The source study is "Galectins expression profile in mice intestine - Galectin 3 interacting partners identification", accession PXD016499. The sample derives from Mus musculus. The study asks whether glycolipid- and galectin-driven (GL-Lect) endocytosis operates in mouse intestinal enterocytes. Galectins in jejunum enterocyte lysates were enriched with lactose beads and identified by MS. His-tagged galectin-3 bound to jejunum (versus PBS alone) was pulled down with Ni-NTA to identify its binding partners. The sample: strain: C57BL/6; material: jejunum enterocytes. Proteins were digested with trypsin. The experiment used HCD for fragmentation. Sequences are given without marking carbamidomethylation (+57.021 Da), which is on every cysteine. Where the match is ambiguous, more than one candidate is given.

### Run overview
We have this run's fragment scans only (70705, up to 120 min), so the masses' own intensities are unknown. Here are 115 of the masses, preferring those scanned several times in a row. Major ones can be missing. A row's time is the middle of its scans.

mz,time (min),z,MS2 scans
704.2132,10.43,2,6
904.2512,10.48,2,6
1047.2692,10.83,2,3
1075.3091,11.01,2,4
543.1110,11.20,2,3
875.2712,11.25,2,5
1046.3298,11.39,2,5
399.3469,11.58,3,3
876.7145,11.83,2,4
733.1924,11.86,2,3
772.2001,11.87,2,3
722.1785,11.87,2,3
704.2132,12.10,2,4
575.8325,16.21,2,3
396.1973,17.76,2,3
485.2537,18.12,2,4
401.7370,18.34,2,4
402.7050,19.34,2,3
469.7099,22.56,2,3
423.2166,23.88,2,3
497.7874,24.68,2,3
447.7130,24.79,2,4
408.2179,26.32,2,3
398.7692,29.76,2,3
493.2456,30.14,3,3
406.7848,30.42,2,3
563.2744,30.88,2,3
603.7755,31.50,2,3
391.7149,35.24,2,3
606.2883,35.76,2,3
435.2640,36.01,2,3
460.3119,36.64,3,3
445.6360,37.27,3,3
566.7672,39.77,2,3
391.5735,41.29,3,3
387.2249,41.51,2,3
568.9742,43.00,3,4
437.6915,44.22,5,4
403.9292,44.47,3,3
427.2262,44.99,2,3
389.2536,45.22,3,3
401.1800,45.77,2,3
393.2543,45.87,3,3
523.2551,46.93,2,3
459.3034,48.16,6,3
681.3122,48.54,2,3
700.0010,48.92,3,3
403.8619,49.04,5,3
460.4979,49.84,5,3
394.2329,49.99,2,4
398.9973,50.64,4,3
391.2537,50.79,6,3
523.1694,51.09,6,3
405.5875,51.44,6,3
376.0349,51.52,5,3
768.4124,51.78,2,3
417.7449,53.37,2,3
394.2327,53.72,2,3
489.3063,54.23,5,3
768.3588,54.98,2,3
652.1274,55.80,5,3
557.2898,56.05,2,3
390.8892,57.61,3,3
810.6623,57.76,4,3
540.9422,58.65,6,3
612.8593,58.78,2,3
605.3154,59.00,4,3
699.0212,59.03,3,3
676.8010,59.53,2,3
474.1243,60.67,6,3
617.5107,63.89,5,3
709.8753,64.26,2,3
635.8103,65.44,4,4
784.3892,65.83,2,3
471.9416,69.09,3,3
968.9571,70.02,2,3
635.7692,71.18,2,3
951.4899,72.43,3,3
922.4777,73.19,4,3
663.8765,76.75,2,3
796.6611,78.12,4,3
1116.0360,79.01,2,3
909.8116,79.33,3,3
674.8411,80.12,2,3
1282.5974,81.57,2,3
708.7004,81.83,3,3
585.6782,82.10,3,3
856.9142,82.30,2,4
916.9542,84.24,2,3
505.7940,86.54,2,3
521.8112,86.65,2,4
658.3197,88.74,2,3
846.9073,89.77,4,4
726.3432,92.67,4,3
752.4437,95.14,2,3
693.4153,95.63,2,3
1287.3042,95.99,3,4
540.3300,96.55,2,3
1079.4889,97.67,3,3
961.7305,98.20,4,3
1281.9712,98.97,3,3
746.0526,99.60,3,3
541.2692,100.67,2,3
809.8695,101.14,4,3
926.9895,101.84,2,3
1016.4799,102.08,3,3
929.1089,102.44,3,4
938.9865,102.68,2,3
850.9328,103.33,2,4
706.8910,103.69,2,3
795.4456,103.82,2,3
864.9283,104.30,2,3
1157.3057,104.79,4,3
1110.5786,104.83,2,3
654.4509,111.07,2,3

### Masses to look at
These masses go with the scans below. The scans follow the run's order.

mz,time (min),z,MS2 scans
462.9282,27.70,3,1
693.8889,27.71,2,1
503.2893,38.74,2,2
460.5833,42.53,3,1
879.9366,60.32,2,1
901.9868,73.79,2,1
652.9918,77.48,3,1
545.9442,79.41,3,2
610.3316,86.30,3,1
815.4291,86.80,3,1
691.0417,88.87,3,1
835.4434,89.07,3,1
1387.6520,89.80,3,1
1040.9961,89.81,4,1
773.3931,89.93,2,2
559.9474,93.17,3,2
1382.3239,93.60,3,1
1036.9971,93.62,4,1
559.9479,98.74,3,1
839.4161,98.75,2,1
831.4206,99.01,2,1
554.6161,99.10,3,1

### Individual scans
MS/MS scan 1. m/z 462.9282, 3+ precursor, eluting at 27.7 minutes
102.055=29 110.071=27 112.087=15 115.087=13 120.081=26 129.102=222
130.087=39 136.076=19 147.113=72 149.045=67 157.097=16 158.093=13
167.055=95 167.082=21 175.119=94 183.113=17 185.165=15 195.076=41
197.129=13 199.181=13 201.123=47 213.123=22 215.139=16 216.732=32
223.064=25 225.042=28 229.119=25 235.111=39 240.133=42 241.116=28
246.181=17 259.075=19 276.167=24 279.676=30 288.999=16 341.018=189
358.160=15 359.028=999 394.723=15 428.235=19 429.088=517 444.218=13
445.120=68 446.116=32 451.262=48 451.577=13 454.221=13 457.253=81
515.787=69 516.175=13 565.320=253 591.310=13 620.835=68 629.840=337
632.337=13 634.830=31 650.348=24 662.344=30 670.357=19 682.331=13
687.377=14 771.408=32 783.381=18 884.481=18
Candidates, best first:
* KEVELTEINRR	99%
Annotated peaks:
102.055  imm(E)
112.087  imm(R-NH3)
158.093  y1-NH3
175.119  y1
240.133  b2-H2O
241.116  b2-NH3
279.676  y4^2+
358.160  int(EVE)
394.723  y6^2+
428.235  y3-NH3
451.262  y7^2+
457.253  prec-NH3^3+
515.787  y8^2+
565.320  y9^2+
620.835  y10-H2O^2+
629.840  y10^2+
670.357  y5-NH3
687.377  y5
771.408  y6-NH3
884.481  y7-NH3

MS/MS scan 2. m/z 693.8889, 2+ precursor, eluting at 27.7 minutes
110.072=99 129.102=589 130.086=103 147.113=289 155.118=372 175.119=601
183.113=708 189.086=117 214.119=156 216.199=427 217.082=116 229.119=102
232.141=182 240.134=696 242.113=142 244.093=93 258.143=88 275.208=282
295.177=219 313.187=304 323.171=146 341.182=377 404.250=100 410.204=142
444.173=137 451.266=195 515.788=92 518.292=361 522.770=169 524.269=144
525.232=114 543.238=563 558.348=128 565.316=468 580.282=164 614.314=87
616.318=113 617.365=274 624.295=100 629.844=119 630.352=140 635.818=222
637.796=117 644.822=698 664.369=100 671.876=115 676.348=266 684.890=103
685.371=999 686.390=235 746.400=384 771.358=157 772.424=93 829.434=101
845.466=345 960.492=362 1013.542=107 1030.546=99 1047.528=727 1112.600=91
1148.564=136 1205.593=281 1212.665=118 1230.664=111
Same neutral mass as scan 1, at another charge and at about the same time. The peaks in common include scan 1's y1, y7^2+, y8^2+, y9^2+ and y10^2+.
Candidates, best first:
* KEVELTEINRR	99%
Annotated peaks:
175.119  y1
240.134  b2-H2O
258.143  b2
451.266  y7^2+
515.788  y8^2+
558.348  y4
565.316  y9^2+
629.844  y10^2+
684.890  prec-H2O^2+
685.371  prec-NH3^2+
829.434  b7
1013.542  y8-NH3
1112.600  y9-NH3
1212.665  b10

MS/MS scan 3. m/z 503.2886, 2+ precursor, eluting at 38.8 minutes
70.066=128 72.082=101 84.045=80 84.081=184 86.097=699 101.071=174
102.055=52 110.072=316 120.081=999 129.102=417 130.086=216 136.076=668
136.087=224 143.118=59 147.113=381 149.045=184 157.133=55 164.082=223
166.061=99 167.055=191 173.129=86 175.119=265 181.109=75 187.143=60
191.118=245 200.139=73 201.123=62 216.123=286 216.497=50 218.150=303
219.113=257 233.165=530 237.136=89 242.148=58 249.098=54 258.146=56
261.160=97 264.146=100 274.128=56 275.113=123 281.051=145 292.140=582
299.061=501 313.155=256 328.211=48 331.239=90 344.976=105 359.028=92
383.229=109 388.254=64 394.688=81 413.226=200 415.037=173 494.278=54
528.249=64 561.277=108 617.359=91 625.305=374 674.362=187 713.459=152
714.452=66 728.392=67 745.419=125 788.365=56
Candidates, best first:
* FLQTQLQK	99%
Annotated peaks:
84.045  imm(Q-NH3)
84.081  imm(K-NH3)
86.097  imm(L/I)
101.071  imm(Q)
120.081  imm(F)
129.102  y1-H2O
130.086  y1-NH3
147.113  y1
233.165  a2
258.146  y2-NH3
261.160  b2
388.254  y3
494.278  prec-H2O^2+
617.359  y5
728.392  y6-NH3
745.419  y6

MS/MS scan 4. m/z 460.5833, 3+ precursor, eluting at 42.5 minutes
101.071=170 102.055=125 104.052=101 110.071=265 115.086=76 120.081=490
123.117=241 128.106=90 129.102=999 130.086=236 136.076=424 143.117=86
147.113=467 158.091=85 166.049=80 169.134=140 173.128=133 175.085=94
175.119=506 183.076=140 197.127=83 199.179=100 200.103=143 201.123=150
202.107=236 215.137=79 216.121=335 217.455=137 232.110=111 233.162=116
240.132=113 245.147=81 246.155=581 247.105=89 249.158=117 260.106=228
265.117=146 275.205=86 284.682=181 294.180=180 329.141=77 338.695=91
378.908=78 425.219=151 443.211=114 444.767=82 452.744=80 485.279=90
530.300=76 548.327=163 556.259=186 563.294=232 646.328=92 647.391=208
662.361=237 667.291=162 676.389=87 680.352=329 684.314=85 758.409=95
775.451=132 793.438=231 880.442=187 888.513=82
Candidates, best first:
* AQEYLQVCLKK	99%
Annotated peaks:
101.071  imm(Q)
102.055  imm(E)
129.102  y1-H2O
130.086  y1-NH3
136.076  imm(Y)
147.113  y1
183.076  b2-NH3
200.103  b2
275.205  y2
329.141  b3
444.767  y7^2+
548.327  y4
646.328  y10-NH3^2+
647.391  y5
758.409  y6-NH3
775.451  y6

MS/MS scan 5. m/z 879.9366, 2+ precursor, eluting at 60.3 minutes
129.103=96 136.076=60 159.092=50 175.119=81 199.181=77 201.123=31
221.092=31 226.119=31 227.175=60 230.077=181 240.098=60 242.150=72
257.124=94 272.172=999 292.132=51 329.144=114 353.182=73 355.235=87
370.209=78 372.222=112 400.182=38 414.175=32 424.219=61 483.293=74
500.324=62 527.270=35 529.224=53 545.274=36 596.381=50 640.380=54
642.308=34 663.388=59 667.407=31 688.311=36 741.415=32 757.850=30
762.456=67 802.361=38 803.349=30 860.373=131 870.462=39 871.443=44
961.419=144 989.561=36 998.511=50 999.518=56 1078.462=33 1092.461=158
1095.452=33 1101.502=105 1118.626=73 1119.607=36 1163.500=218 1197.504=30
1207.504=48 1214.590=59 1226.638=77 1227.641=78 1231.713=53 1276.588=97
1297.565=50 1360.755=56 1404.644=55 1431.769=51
Candidates, best first:
* LLQQLAMTGTEEGDPR	99%
Annotated peaks:
175.119  y1
199.181  a2
227.175  b2
242.150  int(LQ)
257.124  int(QQ)
272.172  y2
355.235  b3
370.209  int(LQQ)
483.293  b4
596.381  b5
667.407  b6
757.850  y14-H2O^2+
803.349  y7
860.373  y8
961.419  y9
1092.461  y10
1163.500  y11
1276.588  y12
1404.644  y13

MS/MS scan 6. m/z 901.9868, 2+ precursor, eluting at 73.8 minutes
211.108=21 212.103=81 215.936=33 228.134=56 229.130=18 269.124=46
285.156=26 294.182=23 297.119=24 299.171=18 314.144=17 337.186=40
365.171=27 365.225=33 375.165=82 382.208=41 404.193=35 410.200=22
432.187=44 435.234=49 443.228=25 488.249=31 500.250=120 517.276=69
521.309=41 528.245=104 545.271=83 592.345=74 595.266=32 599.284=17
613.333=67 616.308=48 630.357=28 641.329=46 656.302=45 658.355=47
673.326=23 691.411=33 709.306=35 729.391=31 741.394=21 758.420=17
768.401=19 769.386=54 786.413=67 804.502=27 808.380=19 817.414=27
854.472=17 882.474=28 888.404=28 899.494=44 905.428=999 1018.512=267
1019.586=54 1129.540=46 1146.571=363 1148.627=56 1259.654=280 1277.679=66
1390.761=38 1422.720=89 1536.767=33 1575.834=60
Candidates, best first:
* VQGGALEESQLVAGVAFK	99%
Annotated peaks:
211.108  b2-NH3
228.134  b2
285.156  b3
294.182  y2
365.225  y3
521.309  y5
592.345  y6
691.411  y7
804.502  y8
1019.586  y10
1148.627  y11
1259.654  y12-H2O
1277.679  y12
1390.761  y13
1575.834  y16
Probable co-eluting peptide: LGPNYLQIPVNCPYR, charge 2, m/z 902.47; its peaks: b4 382.208, y3 435.234, b5 545.271, y4 595.266, b6 658.355, y5 709.306, b7 786.413, y6 808.380, b8 899.494, y7 905.428, y8 1018.512, y9 1146.571, y11 1422.720, y12 1536.767

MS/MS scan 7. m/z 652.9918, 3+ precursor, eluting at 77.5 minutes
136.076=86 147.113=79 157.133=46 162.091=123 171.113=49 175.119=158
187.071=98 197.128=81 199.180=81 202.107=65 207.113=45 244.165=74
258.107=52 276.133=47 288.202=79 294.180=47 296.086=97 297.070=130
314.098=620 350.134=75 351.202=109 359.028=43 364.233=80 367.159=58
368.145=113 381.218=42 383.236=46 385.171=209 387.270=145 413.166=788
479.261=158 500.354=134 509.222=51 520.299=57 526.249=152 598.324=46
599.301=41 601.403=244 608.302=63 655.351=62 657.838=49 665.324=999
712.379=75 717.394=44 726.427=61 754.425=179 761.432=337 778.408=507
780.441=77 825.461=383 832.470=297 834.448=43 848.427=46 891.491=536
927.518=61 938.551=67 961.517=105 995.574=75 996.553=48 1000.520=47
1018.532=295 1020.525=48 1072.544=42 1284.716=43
Candidates, best first:
* (ac)-FCADHPFLFFIHHVK	40%
Annotated peaks:
147.113  y1
162.091  a1
383.236  y3
520.299  y4
780.441  y6
927.518  y7
1284.716  y10

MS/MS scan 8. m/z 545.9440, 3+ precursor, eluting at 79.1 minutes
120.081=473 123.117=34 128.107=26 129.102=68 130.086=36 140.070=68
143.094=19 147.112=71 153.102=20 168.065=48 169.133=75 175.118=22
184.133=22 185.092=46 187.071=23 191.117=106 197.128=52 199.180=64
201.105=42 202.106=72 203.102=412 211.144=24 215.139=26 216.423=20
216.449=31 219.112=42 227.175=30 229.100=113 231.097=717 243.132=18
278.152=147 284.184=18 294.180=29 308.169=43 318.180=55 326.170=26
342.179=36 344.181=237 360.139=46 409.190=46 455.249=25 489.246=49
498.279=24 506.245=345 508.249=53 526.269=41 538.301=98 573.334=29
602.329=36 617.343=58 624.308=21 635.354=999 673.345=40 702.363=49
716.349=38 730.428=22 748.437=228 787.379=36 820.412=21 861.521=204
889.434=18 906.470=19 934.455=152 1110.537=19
Candidates, best first:
* FAGLHFFNPVPMMK	99%
Annotated peaks:
120.081  imm(F)
129.102  y1-H2O
130.086  y1-NH3
147.112  y1
191.117  a2
201.105  b2-H2O
219.112  b2
278.152  y2
294.180  int(PVP)
308.169  int(GLH)
360.139  int(PMM)
409.190  y3
498.279  a5
506.245  y4
526.269  b5
624.308  y10^2+
673.345  b6
702.363  y6
820.412  b7
934.455  b8
1110.537  y9

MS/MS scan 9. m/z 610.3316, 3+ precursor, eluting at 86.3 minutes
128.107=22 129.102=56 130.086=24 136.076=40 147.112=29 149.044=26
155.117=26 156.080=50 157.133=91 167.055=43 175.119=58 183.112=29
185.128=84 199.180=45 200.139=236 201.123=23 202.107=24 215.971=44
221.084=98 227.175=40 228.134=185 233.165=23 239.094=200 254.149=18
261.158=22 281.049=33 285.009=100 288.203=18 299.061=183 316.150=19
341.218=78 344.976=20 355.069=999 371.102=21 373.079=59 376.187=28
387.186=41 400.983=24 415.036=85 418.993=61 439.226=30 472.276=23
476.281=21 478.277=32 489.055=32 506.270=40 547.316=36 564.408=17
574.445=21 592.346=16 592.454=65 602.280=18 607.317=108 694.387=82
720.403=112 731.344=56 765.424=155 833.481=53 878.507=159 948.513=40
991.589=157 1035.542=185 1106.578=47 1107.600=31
Candidates, best first:
* (+26)-VQGGALEESQLVAGVAFK	35%
Annotated peaks:
129.102  y1-H2O
130.086  y1-NH3
147.112  y1
183.112  y3^2+
254.149  b2
261.158  y5^2+
439.226  b5
592.346  y6

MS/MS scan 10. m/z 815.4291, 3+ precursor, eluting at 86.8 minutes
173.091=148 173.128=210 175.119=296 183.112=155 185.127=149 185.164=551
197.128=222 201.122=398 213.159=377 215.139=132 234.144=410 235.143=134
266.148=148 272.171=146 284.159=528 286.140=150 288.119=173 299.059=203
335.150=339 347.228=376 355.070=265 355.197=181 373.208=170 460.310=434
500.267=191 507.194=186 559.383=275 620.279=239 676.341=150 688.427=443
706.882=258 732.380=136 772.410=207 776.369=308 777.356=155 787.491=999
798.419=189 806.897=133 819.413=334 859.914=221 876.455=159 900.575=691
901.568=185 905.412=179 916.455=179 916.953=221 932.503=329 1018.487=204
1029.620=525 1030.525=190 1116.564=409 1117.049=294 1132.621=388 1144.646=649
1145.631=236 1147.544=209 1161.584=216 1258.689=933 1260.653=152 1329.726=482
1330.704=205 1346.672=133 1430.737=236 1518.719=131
Candidates, best first:
* LVTADIITVENKELEGVLGDCR	99%
Annotated peaks:
175.119  y1
185.164  a2
213.159  b2
286.140  int(EGV)
288.119  int(TAD)
335.150  y2
500.267  b5
507.194  y4
620.279  y5
776.369  y7
859.914  y15^2+
905.412  y8
916.455  y16^2+
916.953  y16^2+ M+1
1018.487  y9
1030.525  y18^2+
1116.564  y20^2+
1147.544  y10
1518.719  y13
Probable co-eluting peptide: LSTANDEIVEVLLSK, charge 2, m/z 815.95; its peaks: b2 201.122, y2 234.144, y3 347.228, b4 373.208, y4 460.310, y5 559.383, y6 688.427, y7 787.491, y8 900.575, y9 1029.620, y10 1144.646, y11 1258.689, y12 1329.726

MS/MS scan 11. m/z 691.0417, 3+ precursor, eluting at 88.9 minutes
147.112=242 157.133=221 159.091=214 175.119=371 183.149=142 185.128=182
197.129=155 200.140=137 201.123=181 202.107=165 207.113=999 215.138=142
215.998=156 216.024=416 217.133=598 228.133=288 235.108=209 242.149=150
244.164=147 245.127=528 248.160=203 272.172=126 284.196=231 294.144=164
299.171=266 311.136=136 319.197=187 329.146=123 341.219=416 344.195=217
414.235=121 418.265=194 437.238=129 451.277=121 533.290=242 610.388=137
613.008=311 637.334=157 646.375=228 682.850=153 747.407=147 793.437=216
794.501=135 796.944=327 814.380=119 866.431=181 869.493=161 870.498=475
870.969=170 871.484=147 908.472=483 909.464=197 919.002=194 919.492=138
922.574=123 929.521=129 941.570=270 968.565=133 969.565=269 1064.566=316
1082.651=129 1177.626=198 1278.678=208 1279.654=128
Candidates, best first:
* SFPFVSKTLGVDFIDVATK	99%
Annotated peaks:
147.112  y1
201.123  y4-NH3^2+
207.113  a2
235.108  b2
248.160  y2
319.197  y3
344.195  int(PFV)
418.265  y4
533.290  y5
613.008  y17^3+
646.375  y6
747.407  y14^2+
796.944  y15^2+
908.472  y8
919.002  y17^2+
1064.566  b10
1177.626  y11
1278.678  b12

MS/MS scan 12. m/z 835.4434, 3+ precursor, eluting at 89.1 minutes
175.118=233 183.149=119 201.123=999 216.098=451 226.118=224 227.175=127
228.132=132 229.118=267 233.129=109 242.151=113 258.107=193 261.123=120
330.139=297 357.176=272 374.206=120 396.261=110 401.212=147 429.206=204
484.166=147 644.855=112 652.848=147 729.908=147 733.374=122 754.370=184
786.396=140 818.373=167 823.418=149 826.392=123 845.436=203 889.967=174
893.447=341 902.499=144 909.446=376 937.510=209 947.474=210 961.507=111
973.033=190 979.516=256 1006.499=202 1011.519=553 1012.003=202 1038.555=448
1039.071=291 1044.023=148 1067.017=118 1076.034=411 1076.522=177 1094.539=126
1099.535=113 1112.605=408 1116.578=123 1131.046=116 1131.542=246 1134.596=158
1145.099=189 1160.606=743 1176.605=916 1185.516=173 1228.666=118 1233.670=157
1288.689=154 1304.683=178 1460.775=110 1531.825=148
Candidates, best first:
* SQNVMAAASIANIVKSSFGPVGLDK	90%
Annotated peaks:
216.098  b2
330.139  b3
401.212  a4
429.206  b4
937.510  y19^2+
973.033  y20^2+
1006.499  y10
1038.555  y21^2+
1116.578  y11-H2O
1134.596  y11
1145.099  y23^2+
1233.670  y12
1460.775  y14
1531.825  y15

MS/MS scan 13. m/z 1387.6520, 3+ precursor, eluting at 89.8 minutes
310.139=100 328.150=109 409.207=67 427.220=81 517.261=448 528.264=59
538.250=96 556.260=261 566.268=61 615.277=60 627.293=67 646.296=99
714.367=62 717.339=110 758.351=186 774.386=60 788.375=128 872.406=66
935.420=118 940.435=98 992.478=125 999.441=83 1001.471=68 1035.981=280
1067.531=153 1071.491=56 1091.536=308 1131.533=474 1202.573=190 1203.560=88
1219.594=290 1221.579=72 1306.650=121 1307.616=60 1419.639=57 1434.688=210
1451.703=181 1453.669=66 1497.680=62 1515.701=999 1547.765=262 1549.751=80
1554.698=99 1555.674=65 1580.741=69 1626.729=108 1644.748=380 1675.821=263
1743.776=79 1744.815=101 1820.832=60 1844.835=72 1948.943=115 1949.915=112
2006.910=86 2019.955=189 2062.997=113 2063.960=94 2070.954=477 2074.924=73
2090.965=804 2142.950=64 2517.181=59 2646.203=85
Candidates, best first:
* DLESLRDYVQSQLQGSEAAPETVEPSEAPVM(ox)AAEPTGDK	99%
Annotated peaks:
310.139  int(PET-H2O)
328.150  int(PET)
427.220  int(PETV)
517.261  y5
556.260  int(PETVE)
566.268  y11^2+
615.277  int(PVM(ox)AAE)
646.296  y6
714.367  b6
717.339  y7
758.351  y15^2+
774.386  b13^2+
788.375  y8
872.406  y17^2+
935.420  y9
992.478  b8
1001.471  b18-H2O^2+
1035.981  y20^2+
1067.531  y11-CH4SO
1071.491  y21^2+
1091.536  b9
1131.533  y11
1202.573  y12
1219.594  b10
1306.650  b11
1307.616  y26^2+
1419.639  y28-NH3^2+
1434.688  b12
1451.703  y15-CH4SO
1497.680  y15-H2O
1515.701  y15
1547.765  b13
1580.741  y16-CH4SO
1626.729  y16-H2O
1644.748  y16
1675.821  b14
1743.776  y17
1844.835  y18
1948.943  b17
2019.955  b18
2062.997  a19
2070.954  y20
2090.965  b19
2517.181  b23
2646.203  b24

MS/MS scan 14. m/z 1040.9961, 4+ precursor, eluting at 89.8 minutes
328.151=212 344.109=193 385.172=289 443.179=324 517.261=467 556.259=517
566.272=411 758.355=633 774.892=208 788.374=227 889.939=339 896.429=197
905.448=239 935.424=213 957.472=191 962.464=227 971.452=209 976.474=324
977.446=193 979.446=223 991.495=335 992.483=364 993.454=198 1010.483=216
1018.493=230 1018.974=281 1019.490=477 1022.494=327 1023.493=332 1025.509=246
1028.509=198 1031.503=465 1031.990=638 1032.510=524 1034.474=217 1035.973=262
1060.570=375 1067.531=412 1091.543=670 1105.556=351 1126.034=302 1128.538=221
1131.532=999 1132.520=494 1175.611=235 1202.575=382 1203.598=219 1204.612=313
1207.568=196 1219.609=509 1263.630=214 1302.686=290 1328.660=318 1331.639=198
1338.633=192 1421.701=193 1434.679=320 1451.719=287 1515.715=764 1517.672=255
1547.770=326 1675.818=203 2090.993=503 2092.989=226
Same neutral mass as scan 13, at another charge and at about the same time. Shared peaks include that scan's y8, y9, y11, y11^2+, y12, y15, y15^2+ and y20^2+.
Candidates, best first:
* DLESLRDYVQSQLQGSEAAPETVEPSEAPVM(ox)AAEPTGDK	90%
Annotated peaks:
328.151  int(PET)
385.172  int(PSEA)
443.179  int(EPSE)
517.261  y5
556.259  int(PETVE)
566.272  y11^2+
758.355  y15^2+
788.374  y8
935.424  y9
992.483  b8
1010.483  b18^2+
1034.474  y10
1035.973  y20^2+
1067.531  y11-CH4SO
1091.543  b9
1131.532  y11
1202.575  y12
1219.609  b10
1331.639  y13
1434.679  b12
1515.715  y15
1547.770  b13
1675.818  b14
2090.993  b19

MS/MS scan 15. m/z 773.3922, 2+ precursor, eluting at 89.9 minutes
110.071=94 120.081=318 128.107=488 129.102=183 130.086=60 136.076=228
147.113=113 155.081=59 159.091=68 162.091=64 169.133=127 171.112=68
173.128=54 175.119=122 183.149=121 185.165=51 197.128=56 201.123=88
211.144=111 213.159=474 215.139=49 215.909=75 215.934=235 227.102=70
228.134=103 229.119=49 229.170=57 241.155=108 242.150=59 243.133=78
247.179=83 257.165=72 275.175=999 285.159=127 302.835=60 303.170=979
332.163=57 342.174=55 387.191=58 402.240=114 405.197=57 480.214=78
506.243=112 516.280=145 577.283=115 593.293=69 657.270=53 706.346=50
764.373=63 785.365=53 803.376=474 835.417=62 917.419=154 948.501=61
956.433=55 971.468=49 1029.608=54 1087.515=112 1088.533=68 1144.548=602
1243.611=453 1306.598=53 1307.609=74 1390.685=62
Candidates, best first:
* (ac)-IFVGGLNPEATEEK	80%
Annotated peaks:
120.081  imm(F)
128.107  a1
129.102  y1-H2O
130.086  y1-NH3
147.113  y1
171.112  int(GL)
227.102  int(PE)
228.134  int(LN)
275.175  a2
285.159  b2-H2O
303.170  b2
342.174  int(GGLN)
387.191  y3-H2O
402.240  b3
405.197  y3
506.243  y4
516.280  b5
577.283  y5
657.270  int(PEATEE)
785.365  y7-H2O
803.376  y7
917.419  y8
1087.515  y10
1144.548  y11
1243.611  y12
1390.685  y13

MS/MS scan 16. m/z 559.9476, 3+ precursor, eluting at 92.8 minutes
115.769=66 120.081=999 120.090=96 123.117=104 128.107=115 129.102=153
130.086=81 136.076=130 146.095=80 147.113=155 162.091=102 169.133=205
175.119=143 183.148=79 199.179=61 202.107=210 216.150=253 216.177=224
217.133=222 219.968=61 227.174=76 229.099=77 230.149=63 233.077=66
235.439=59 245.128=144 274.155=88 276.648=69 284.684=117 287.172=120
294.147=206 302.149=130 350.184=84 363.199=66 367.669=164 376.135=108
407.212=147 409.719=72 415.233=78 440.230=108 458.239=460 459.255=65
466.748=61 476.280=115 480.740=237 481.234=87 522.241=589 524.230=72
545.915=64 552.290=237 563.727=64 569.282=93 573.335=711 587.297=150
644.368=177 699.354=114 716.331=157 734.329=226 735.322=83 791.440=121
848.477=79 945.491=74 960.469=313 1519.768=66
Candidates, best first:
* (+26)-FAGLHFFNPVPMM(ox)K	80%
Annotated peaks:
120.081  imm(F)
129.102  y1-H2O
130.086  y1-NH3
146.095  a1
147.113  y1
217.133  a2
230.149  y2-CH4SO
245.128  b2
274.155  a3
276.648  b5^2+
294.147  y2
302.149  b3
350.184  b6^2+
376.135  int(PMM(ox))
415.233  b4
458.239  y4-CH4SO
480.740  b8^2+
522.241  y4
552.290  b5
699.354  b6
960.469  b8

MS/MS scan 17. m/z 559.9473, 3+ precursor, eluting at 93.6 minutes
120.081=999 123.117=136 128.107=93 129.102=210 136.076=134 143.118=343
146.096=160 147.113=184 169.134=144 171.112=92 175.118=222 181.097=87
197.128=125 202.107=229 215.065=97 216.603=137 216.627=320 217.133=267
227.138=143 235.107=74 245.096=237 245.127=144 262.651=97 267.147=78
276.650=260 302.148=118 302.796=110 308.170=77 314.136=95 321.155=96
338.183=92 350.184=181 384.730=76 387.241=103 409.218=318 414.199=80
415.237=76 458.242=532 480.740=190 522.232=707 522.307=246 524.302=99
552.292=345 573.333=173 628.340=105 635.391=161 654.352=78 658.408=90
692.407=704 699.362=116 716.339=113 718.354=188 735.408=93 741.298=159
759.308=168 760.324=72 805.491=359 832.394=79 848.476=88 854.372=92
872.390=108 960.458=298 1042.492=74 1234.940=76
Candidates, best first:
* (+26)-FAGLHFFNPVPMM(ox)K	45%
* (+26)-FAGLHFFNPVPM(ox)MK	40%
These differ only in where the modification sits.
Annotated peaks under the best match:
120.081  imm(F)
129.102  y1-H2O
146.096  a1
147.113  y1
217.133  a2
245.127  b2
276.650  b5^2+
302.148  b3
308.170  int(GLH)
350.184  b6^2+
387.241  a4
415.237  b4
458.242  y4-CH4SO
480.740  b8^2+
522.232  y4
552.292  b5
699.362  b6
718.354  y6
832.394  y7
960.458  b8

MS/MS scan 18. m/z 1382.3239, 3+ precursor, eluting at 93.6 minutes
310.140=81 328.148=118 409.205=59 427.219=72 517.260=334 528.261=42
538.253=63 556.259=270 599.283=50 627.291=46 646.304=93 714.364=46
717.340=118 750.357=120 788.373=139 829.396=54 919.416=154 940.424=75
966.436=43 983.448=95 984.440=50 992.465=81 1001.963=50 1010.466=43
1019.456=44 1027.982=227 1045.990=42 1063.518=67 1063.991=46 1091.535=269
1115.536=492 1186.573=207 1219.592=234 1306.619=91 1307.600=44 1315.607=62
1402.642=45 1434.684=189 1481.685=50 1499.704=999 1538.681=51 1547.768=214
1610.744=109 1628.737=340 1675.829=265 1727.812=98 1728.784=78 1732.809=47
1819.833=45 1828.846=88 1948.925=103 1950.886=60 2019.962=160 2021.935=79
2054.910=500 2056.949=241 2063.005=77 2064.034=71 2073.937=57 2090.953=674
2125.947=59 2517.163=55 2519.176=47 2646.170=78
Compared with scan 13, this peptide measures about 15.98 Da lighter. Recurring here: that scan's b14, b17, b18, b23, y5, y6, y7 and y8. Shifted by that mass, divided by the ion's charge: scan 13's y9 to 919.416, y11 to 1115.536, y12 to 1186.573, y15 to 1499.704, y15^2+ to 750.357.
Candidates, best first:
* DLESLRDYVQSQLQGSEAAPETVEPSEAPVMAAEPTGDK	99%
Annotated peaks:
310.140  int(PET-H2O)
328.148  int(PET)
427.219  int(PETV)
517.260  y5
556.259  int(PETVE)
599.283  int(PVMAAE)
646.304  y6
717.340  y7
750.357  y15^2+
788.373  y8
829.396  b7
919.416  y9
966.436  b17-NH3^2+
992.465  b8
1001.963  b18-NH3^2+
1010.466  b18^2+
1019.456  y20-NH3^2+
1027.982  y20^2+
1045.990  b19^2+
1091.535  b9
1115.536  y11
1186.573  y12
1219.592  b10
1306.619  b11
1315.607  y13
1402.642  y14
1434.684  b12
1481.685  y15-H2O
1499.704  y15
1547.768  b13
1610.744  y16-H2O
1628.737  y16
1675.829  b14
1727.812  y17
1828.846  y18
1948.925  b17
2019.962  b18
2073.937  b19-NH3
2517.163  b23

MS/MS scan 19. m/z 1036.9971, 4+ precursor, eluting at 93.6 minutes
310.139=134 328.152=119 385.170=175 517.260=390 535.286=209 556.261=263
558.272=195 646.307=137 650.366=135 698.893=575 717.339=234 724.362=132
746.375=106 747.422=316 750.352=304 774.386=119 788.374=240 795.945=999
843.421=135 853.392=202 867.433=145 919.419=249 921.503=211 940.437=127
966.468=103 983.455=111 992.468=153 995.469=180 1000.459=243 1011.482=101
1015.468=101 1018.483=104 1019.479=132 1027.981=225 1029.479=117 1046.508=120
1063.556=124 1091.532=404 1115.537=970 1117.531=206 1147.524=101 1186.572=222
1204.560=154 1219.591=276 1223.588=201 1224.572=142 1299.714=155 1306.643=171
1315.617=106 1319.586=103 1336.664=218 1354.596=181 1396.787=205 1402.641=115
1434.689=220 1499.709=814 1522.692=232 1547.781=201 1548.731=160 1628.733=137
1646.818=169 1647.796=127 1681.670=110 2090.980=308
Same neutral mass as scan 18, in a different charge state and at about the same time. Shared peaks include that scan's y11, y12, y13, y14, y15, y15^2+, y16 and y20^2+.
Candidates, best first:
* DLESLRDYVQSQLQGSEAAPETVEPSEAPVMAAEPTGDK	99%
Annotated peaks:
385.170  int(PSEA)
517.260  y5
556.261  int(PETVE)
558.272  b5
646.307  y6
717.339  y7
750.352  y15^2+
774.386  b13^2+
788.374  y8
919.419  y9
992.468  b8
1000.459  y10-H2O
1018.483  y10
1019.479  y20-NH3^2+
1027.981  y20^2+
1091.532  b9
1115.537  y11
1186.572  y12
1219.591  b10
1306.643  b11
1315.617  y13
1402.641  y14
1434.689  b12
1499.709  y15
1547.781  b13
1628.733  y16
2090.980  b19

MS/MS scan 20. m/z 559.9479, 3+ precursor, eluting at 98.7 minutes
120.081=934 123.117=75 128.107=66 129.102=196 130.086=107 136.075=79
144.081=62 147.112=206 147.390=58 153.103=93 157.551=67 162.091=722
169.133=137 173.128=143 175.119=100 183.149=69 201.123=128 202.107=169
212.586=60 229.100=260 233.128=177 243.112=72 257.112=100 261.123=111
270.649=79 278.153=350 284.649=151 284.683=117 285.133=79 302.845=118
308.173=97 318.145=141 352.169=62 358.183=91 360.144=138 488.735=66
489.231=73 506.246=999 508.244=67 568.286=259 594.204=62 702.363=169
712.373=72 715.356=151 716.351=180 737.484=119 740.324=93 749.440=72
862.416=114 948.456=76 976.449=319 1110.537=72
Against scan 8, the neutral mass is about 42.01 Da heavier. Recurring here: that scan's y1, y2, y4, y6 and y9. Shifted by that mass: that scan's b2 to 261.123, b5 to 568.286, b6 to 715.356, b7 to 862.416, b8 to 976.449.
Candidates, best first:
* (ac)-FAGLHFFNPVPMMK	85%
Annotated peaks:
120.081  imm(F)
129.102  y1-H2O
130.086  y1-NH3
147.112  y1
162.091  a1
229.100  int(PM)
233.128  a2
243.112  b2-H2O
261.123  b2
278.153  y2
284.649  b5^2+
285.133  int(HF)
308.173  int(GLH)
318.145  b3
358.183  b6^2+
488.735  b8^2+
489.231  b8^2+ M+1
506.246  y4
568.286  b5
702.363  y6
715.356  b6
862.416  b7
976.449  b8
1110.537  y9

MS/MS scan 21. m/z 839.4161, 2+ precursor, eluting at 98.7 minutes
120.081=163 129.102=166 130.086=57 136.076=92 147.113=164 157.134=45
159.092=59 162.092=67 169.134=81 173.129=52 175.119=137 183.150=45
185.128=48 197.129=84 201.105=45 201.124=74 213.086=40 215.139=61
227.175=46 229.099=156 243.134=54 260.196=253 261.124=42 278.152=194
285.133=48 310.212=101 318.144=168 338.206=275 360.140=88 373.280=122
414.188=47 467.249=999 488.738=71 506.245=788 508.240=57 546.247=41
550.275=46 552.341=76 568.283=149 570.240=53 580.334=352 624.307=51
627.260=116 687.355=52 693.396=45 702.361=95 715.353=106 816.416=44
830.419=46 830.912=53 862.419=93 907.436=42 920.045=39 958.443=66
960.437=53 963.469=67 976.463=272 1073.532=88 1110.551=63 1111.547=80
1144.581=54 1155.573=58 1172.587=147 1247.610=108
The same neutral mass as scan 20, in a different charge state and at about the same time. Recurring here: that scan's b7, b8, b8^2+, y1, y2, y4, y6 and y9.
Candidates, best first:
* (ac)-FAGLHFFNPVPMMK	75%
Annotated peaks:
120.081  imm(F)
129.102  y1-H2O
130.086  y1-NH3
147.113  y1
162.092  a1
169.134  int(PV-CO)
197.129  int(PV)
201.105  int(PM-CO)
229.099  int(PM)
261.124  b2
278.152  y2
285.133  int(HF)
318.144  b3
360.140  int(PMM)
488.738  b8^2+
506.245  y4
546.247  int(HFFN)
550.275  b5-H2O
568.283  b5
624.307  y10^2+
702.361  y6
715.353  b6
816.416  y7
830.419  prec-H2O^2+
830.912  prec-NH3^2+
862.419  b7
958.443  b8-H2O
963.469  y8
976.463  b8
1073.532  b9
1110.551  y9
1111.547  y9 M+1
1155.573  b10-NH3
1172.587  b10
1247.610  y10

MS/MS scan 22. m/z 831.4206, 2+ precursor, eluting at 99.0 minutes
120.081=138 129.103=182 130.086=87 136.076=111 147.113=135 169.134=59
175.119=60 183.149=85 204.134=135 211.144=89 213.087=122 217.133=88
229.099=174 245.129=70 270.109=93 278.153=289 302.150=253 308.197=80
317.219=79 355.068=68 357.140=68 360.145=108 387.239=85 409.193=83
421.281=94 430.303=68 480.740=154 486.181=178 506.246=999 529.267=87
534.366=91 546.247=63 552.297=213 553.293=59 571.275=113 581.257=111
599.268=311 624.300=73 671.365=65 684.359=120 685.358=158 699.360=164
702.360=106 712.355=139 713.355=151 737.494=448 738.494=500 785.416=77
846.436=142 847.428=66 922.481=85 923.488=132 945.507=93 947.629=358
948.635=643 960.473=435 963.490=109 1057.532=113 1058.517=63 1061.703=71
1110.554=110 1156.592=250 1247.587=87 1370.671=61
Relative to scan 8, the neutral mass is about 26.02 Da heavier. The peaks in common include that scan's y1, y2, y3, y4, y6, y9 and y10^2+. Moved by the same mass: that scan's b2 to 245.129, b5 to 552.297, b6 to 699.360, b7 to 846.436, b8 to 960.473.
Candidates, best first:
* (+26)-FAGLHFFNPVPMMK	80%
Annotated peaks:
120.081  imm(F)
129.103  y1-H2O
130.086  y1-NH3
147.113  y1
217.133  a2
229.099  int(PM)
245.129  b2
278.153  y2
302.150  b3
409.193  y3
480.740  b8^2+
506.246  y4
529.267  b9^2+
546.247  int(HFFN)
552.297  b5
624.300  y10^2+
671.365  a6
699.360  b6
702.360  y6
846.436  b7
960.473  b8
963.490  y8
1057.532  b9
1110.554  y9
1156.592  b10
1247.587  y10

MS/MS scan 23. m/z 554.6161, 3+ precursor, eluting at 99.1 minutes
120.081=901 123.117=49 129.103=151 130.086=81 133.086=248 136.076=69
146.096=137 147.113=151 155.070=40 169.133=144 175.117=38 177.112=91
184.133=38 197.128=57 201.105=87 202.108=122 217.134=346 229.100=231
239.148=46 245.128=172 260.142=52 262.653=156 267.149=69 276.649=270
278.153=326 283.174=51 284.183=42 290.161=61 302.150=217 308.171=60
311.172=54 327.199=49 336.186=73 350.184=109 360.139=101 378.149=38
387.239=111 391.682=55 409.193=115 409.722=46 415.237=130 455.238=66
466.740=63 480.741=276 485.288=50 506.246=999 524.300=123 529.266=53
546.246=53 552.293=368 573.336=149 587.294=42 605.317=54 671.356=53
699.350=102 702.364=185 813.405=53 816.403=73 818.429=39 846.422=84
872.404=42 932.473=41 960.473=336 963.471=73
Compared with scan 8, the neutral mass is about 26.02 Da heavier. Shared peaks include scan 8's y1, y2, y3, y4 and y6. Shifted by that mass: that scan's b2 to 245.128, b5 to 552.293, b7 to 846.422, b8 to 960.473.
Candidates, best first:
* (+26)-FAGLHFFNPVPMMK	85%
Annotated peaks:
120.081  imm(F)
129.103  y1-H2O
130.086  y1-NH3
146.096  a1
147.113  y1
169.133  int(PV-CO)
197.128  int(PV)
201.105  int(PM-CO)
217.134  a2
229.100  int(PM)
245.128  b2
260.142  y2-H2O
276.649  b5^2+
278.153  y2
302.150  b3
308.171  int(GLH)
311.172  int(NPV)
350.184  b6^2+
360.139  int(PMM)
387.239  a4
409.193  y3
415.237  b4
455.238  int(GLHF)
480.741  b8^2+
506.246  y4
524.300  a5
529.266  b9^2+
546.246  int(HFFN)
552.293  b5
605.317  y5
702.364  y6
816.403  y7
818.429  a7
846.422  b7
932.473  a8
960.473  b8
963.471  y8

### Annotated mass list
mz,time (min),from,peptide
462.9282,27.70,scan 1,KEVELTEINRR
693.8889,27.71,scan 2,KEVELTEINRR
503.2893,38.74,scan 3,FLQTQLQK
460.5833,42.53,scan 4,AQEYLQVCLKK
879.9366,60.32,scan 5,LLQQLAMTGTEEGDPR
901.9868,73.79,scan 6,VQGGALEESQLVAGVAFK
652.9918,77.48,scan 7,(ac)-FCADHPFLFFIHHVK (only a guess)
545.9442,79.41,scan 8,FAGLHFFNPVPMMK
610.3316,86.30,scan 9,(+26)-VQGGALEESQLVAGVAFK (only a guess)
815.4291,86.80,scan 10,LVTADIITVENKELEGVLGDCR
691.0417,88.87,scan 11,SFPFVSKTLGVDFIDVATK
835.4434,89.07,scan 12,SQNVMAAASIANIVKSSFGPVGLDK
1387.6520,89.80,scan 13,DLESLRDYVQSQLQGSEAAPETVEPSEAPVM(ox)AAEPTGDK
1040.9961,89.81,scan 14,DLESLRDYVQSQLQGSEAAPETVEPSEAPVM(ox)AAEPTGDK
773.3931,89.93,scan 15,(ac)-IFVGGLNPEATEEK (uncertain)
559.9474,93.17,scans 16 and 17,(+26)-FAGLHFFNPVPMM(ox)K (uncertain)
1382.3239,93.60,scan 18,DLESLRDYVQSQLQGSEAAPETVEPSEAPVMAAEPTGDK
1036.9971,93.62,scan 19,DLESLRDYVQSQLQGSEAAPETVEPSEAPVMAAEPTGDK
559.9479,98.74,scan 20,(ac)-FAGLHFFNPVPMMK
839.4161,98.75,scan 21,(ac)-FAGLHFFNPVPMMK (uncertain)
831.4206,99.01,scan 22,(+26)-FAGLHFFNPVPMMK (uncertain)
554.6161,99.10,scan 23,(+26)-FAGLHFFNPVPMMK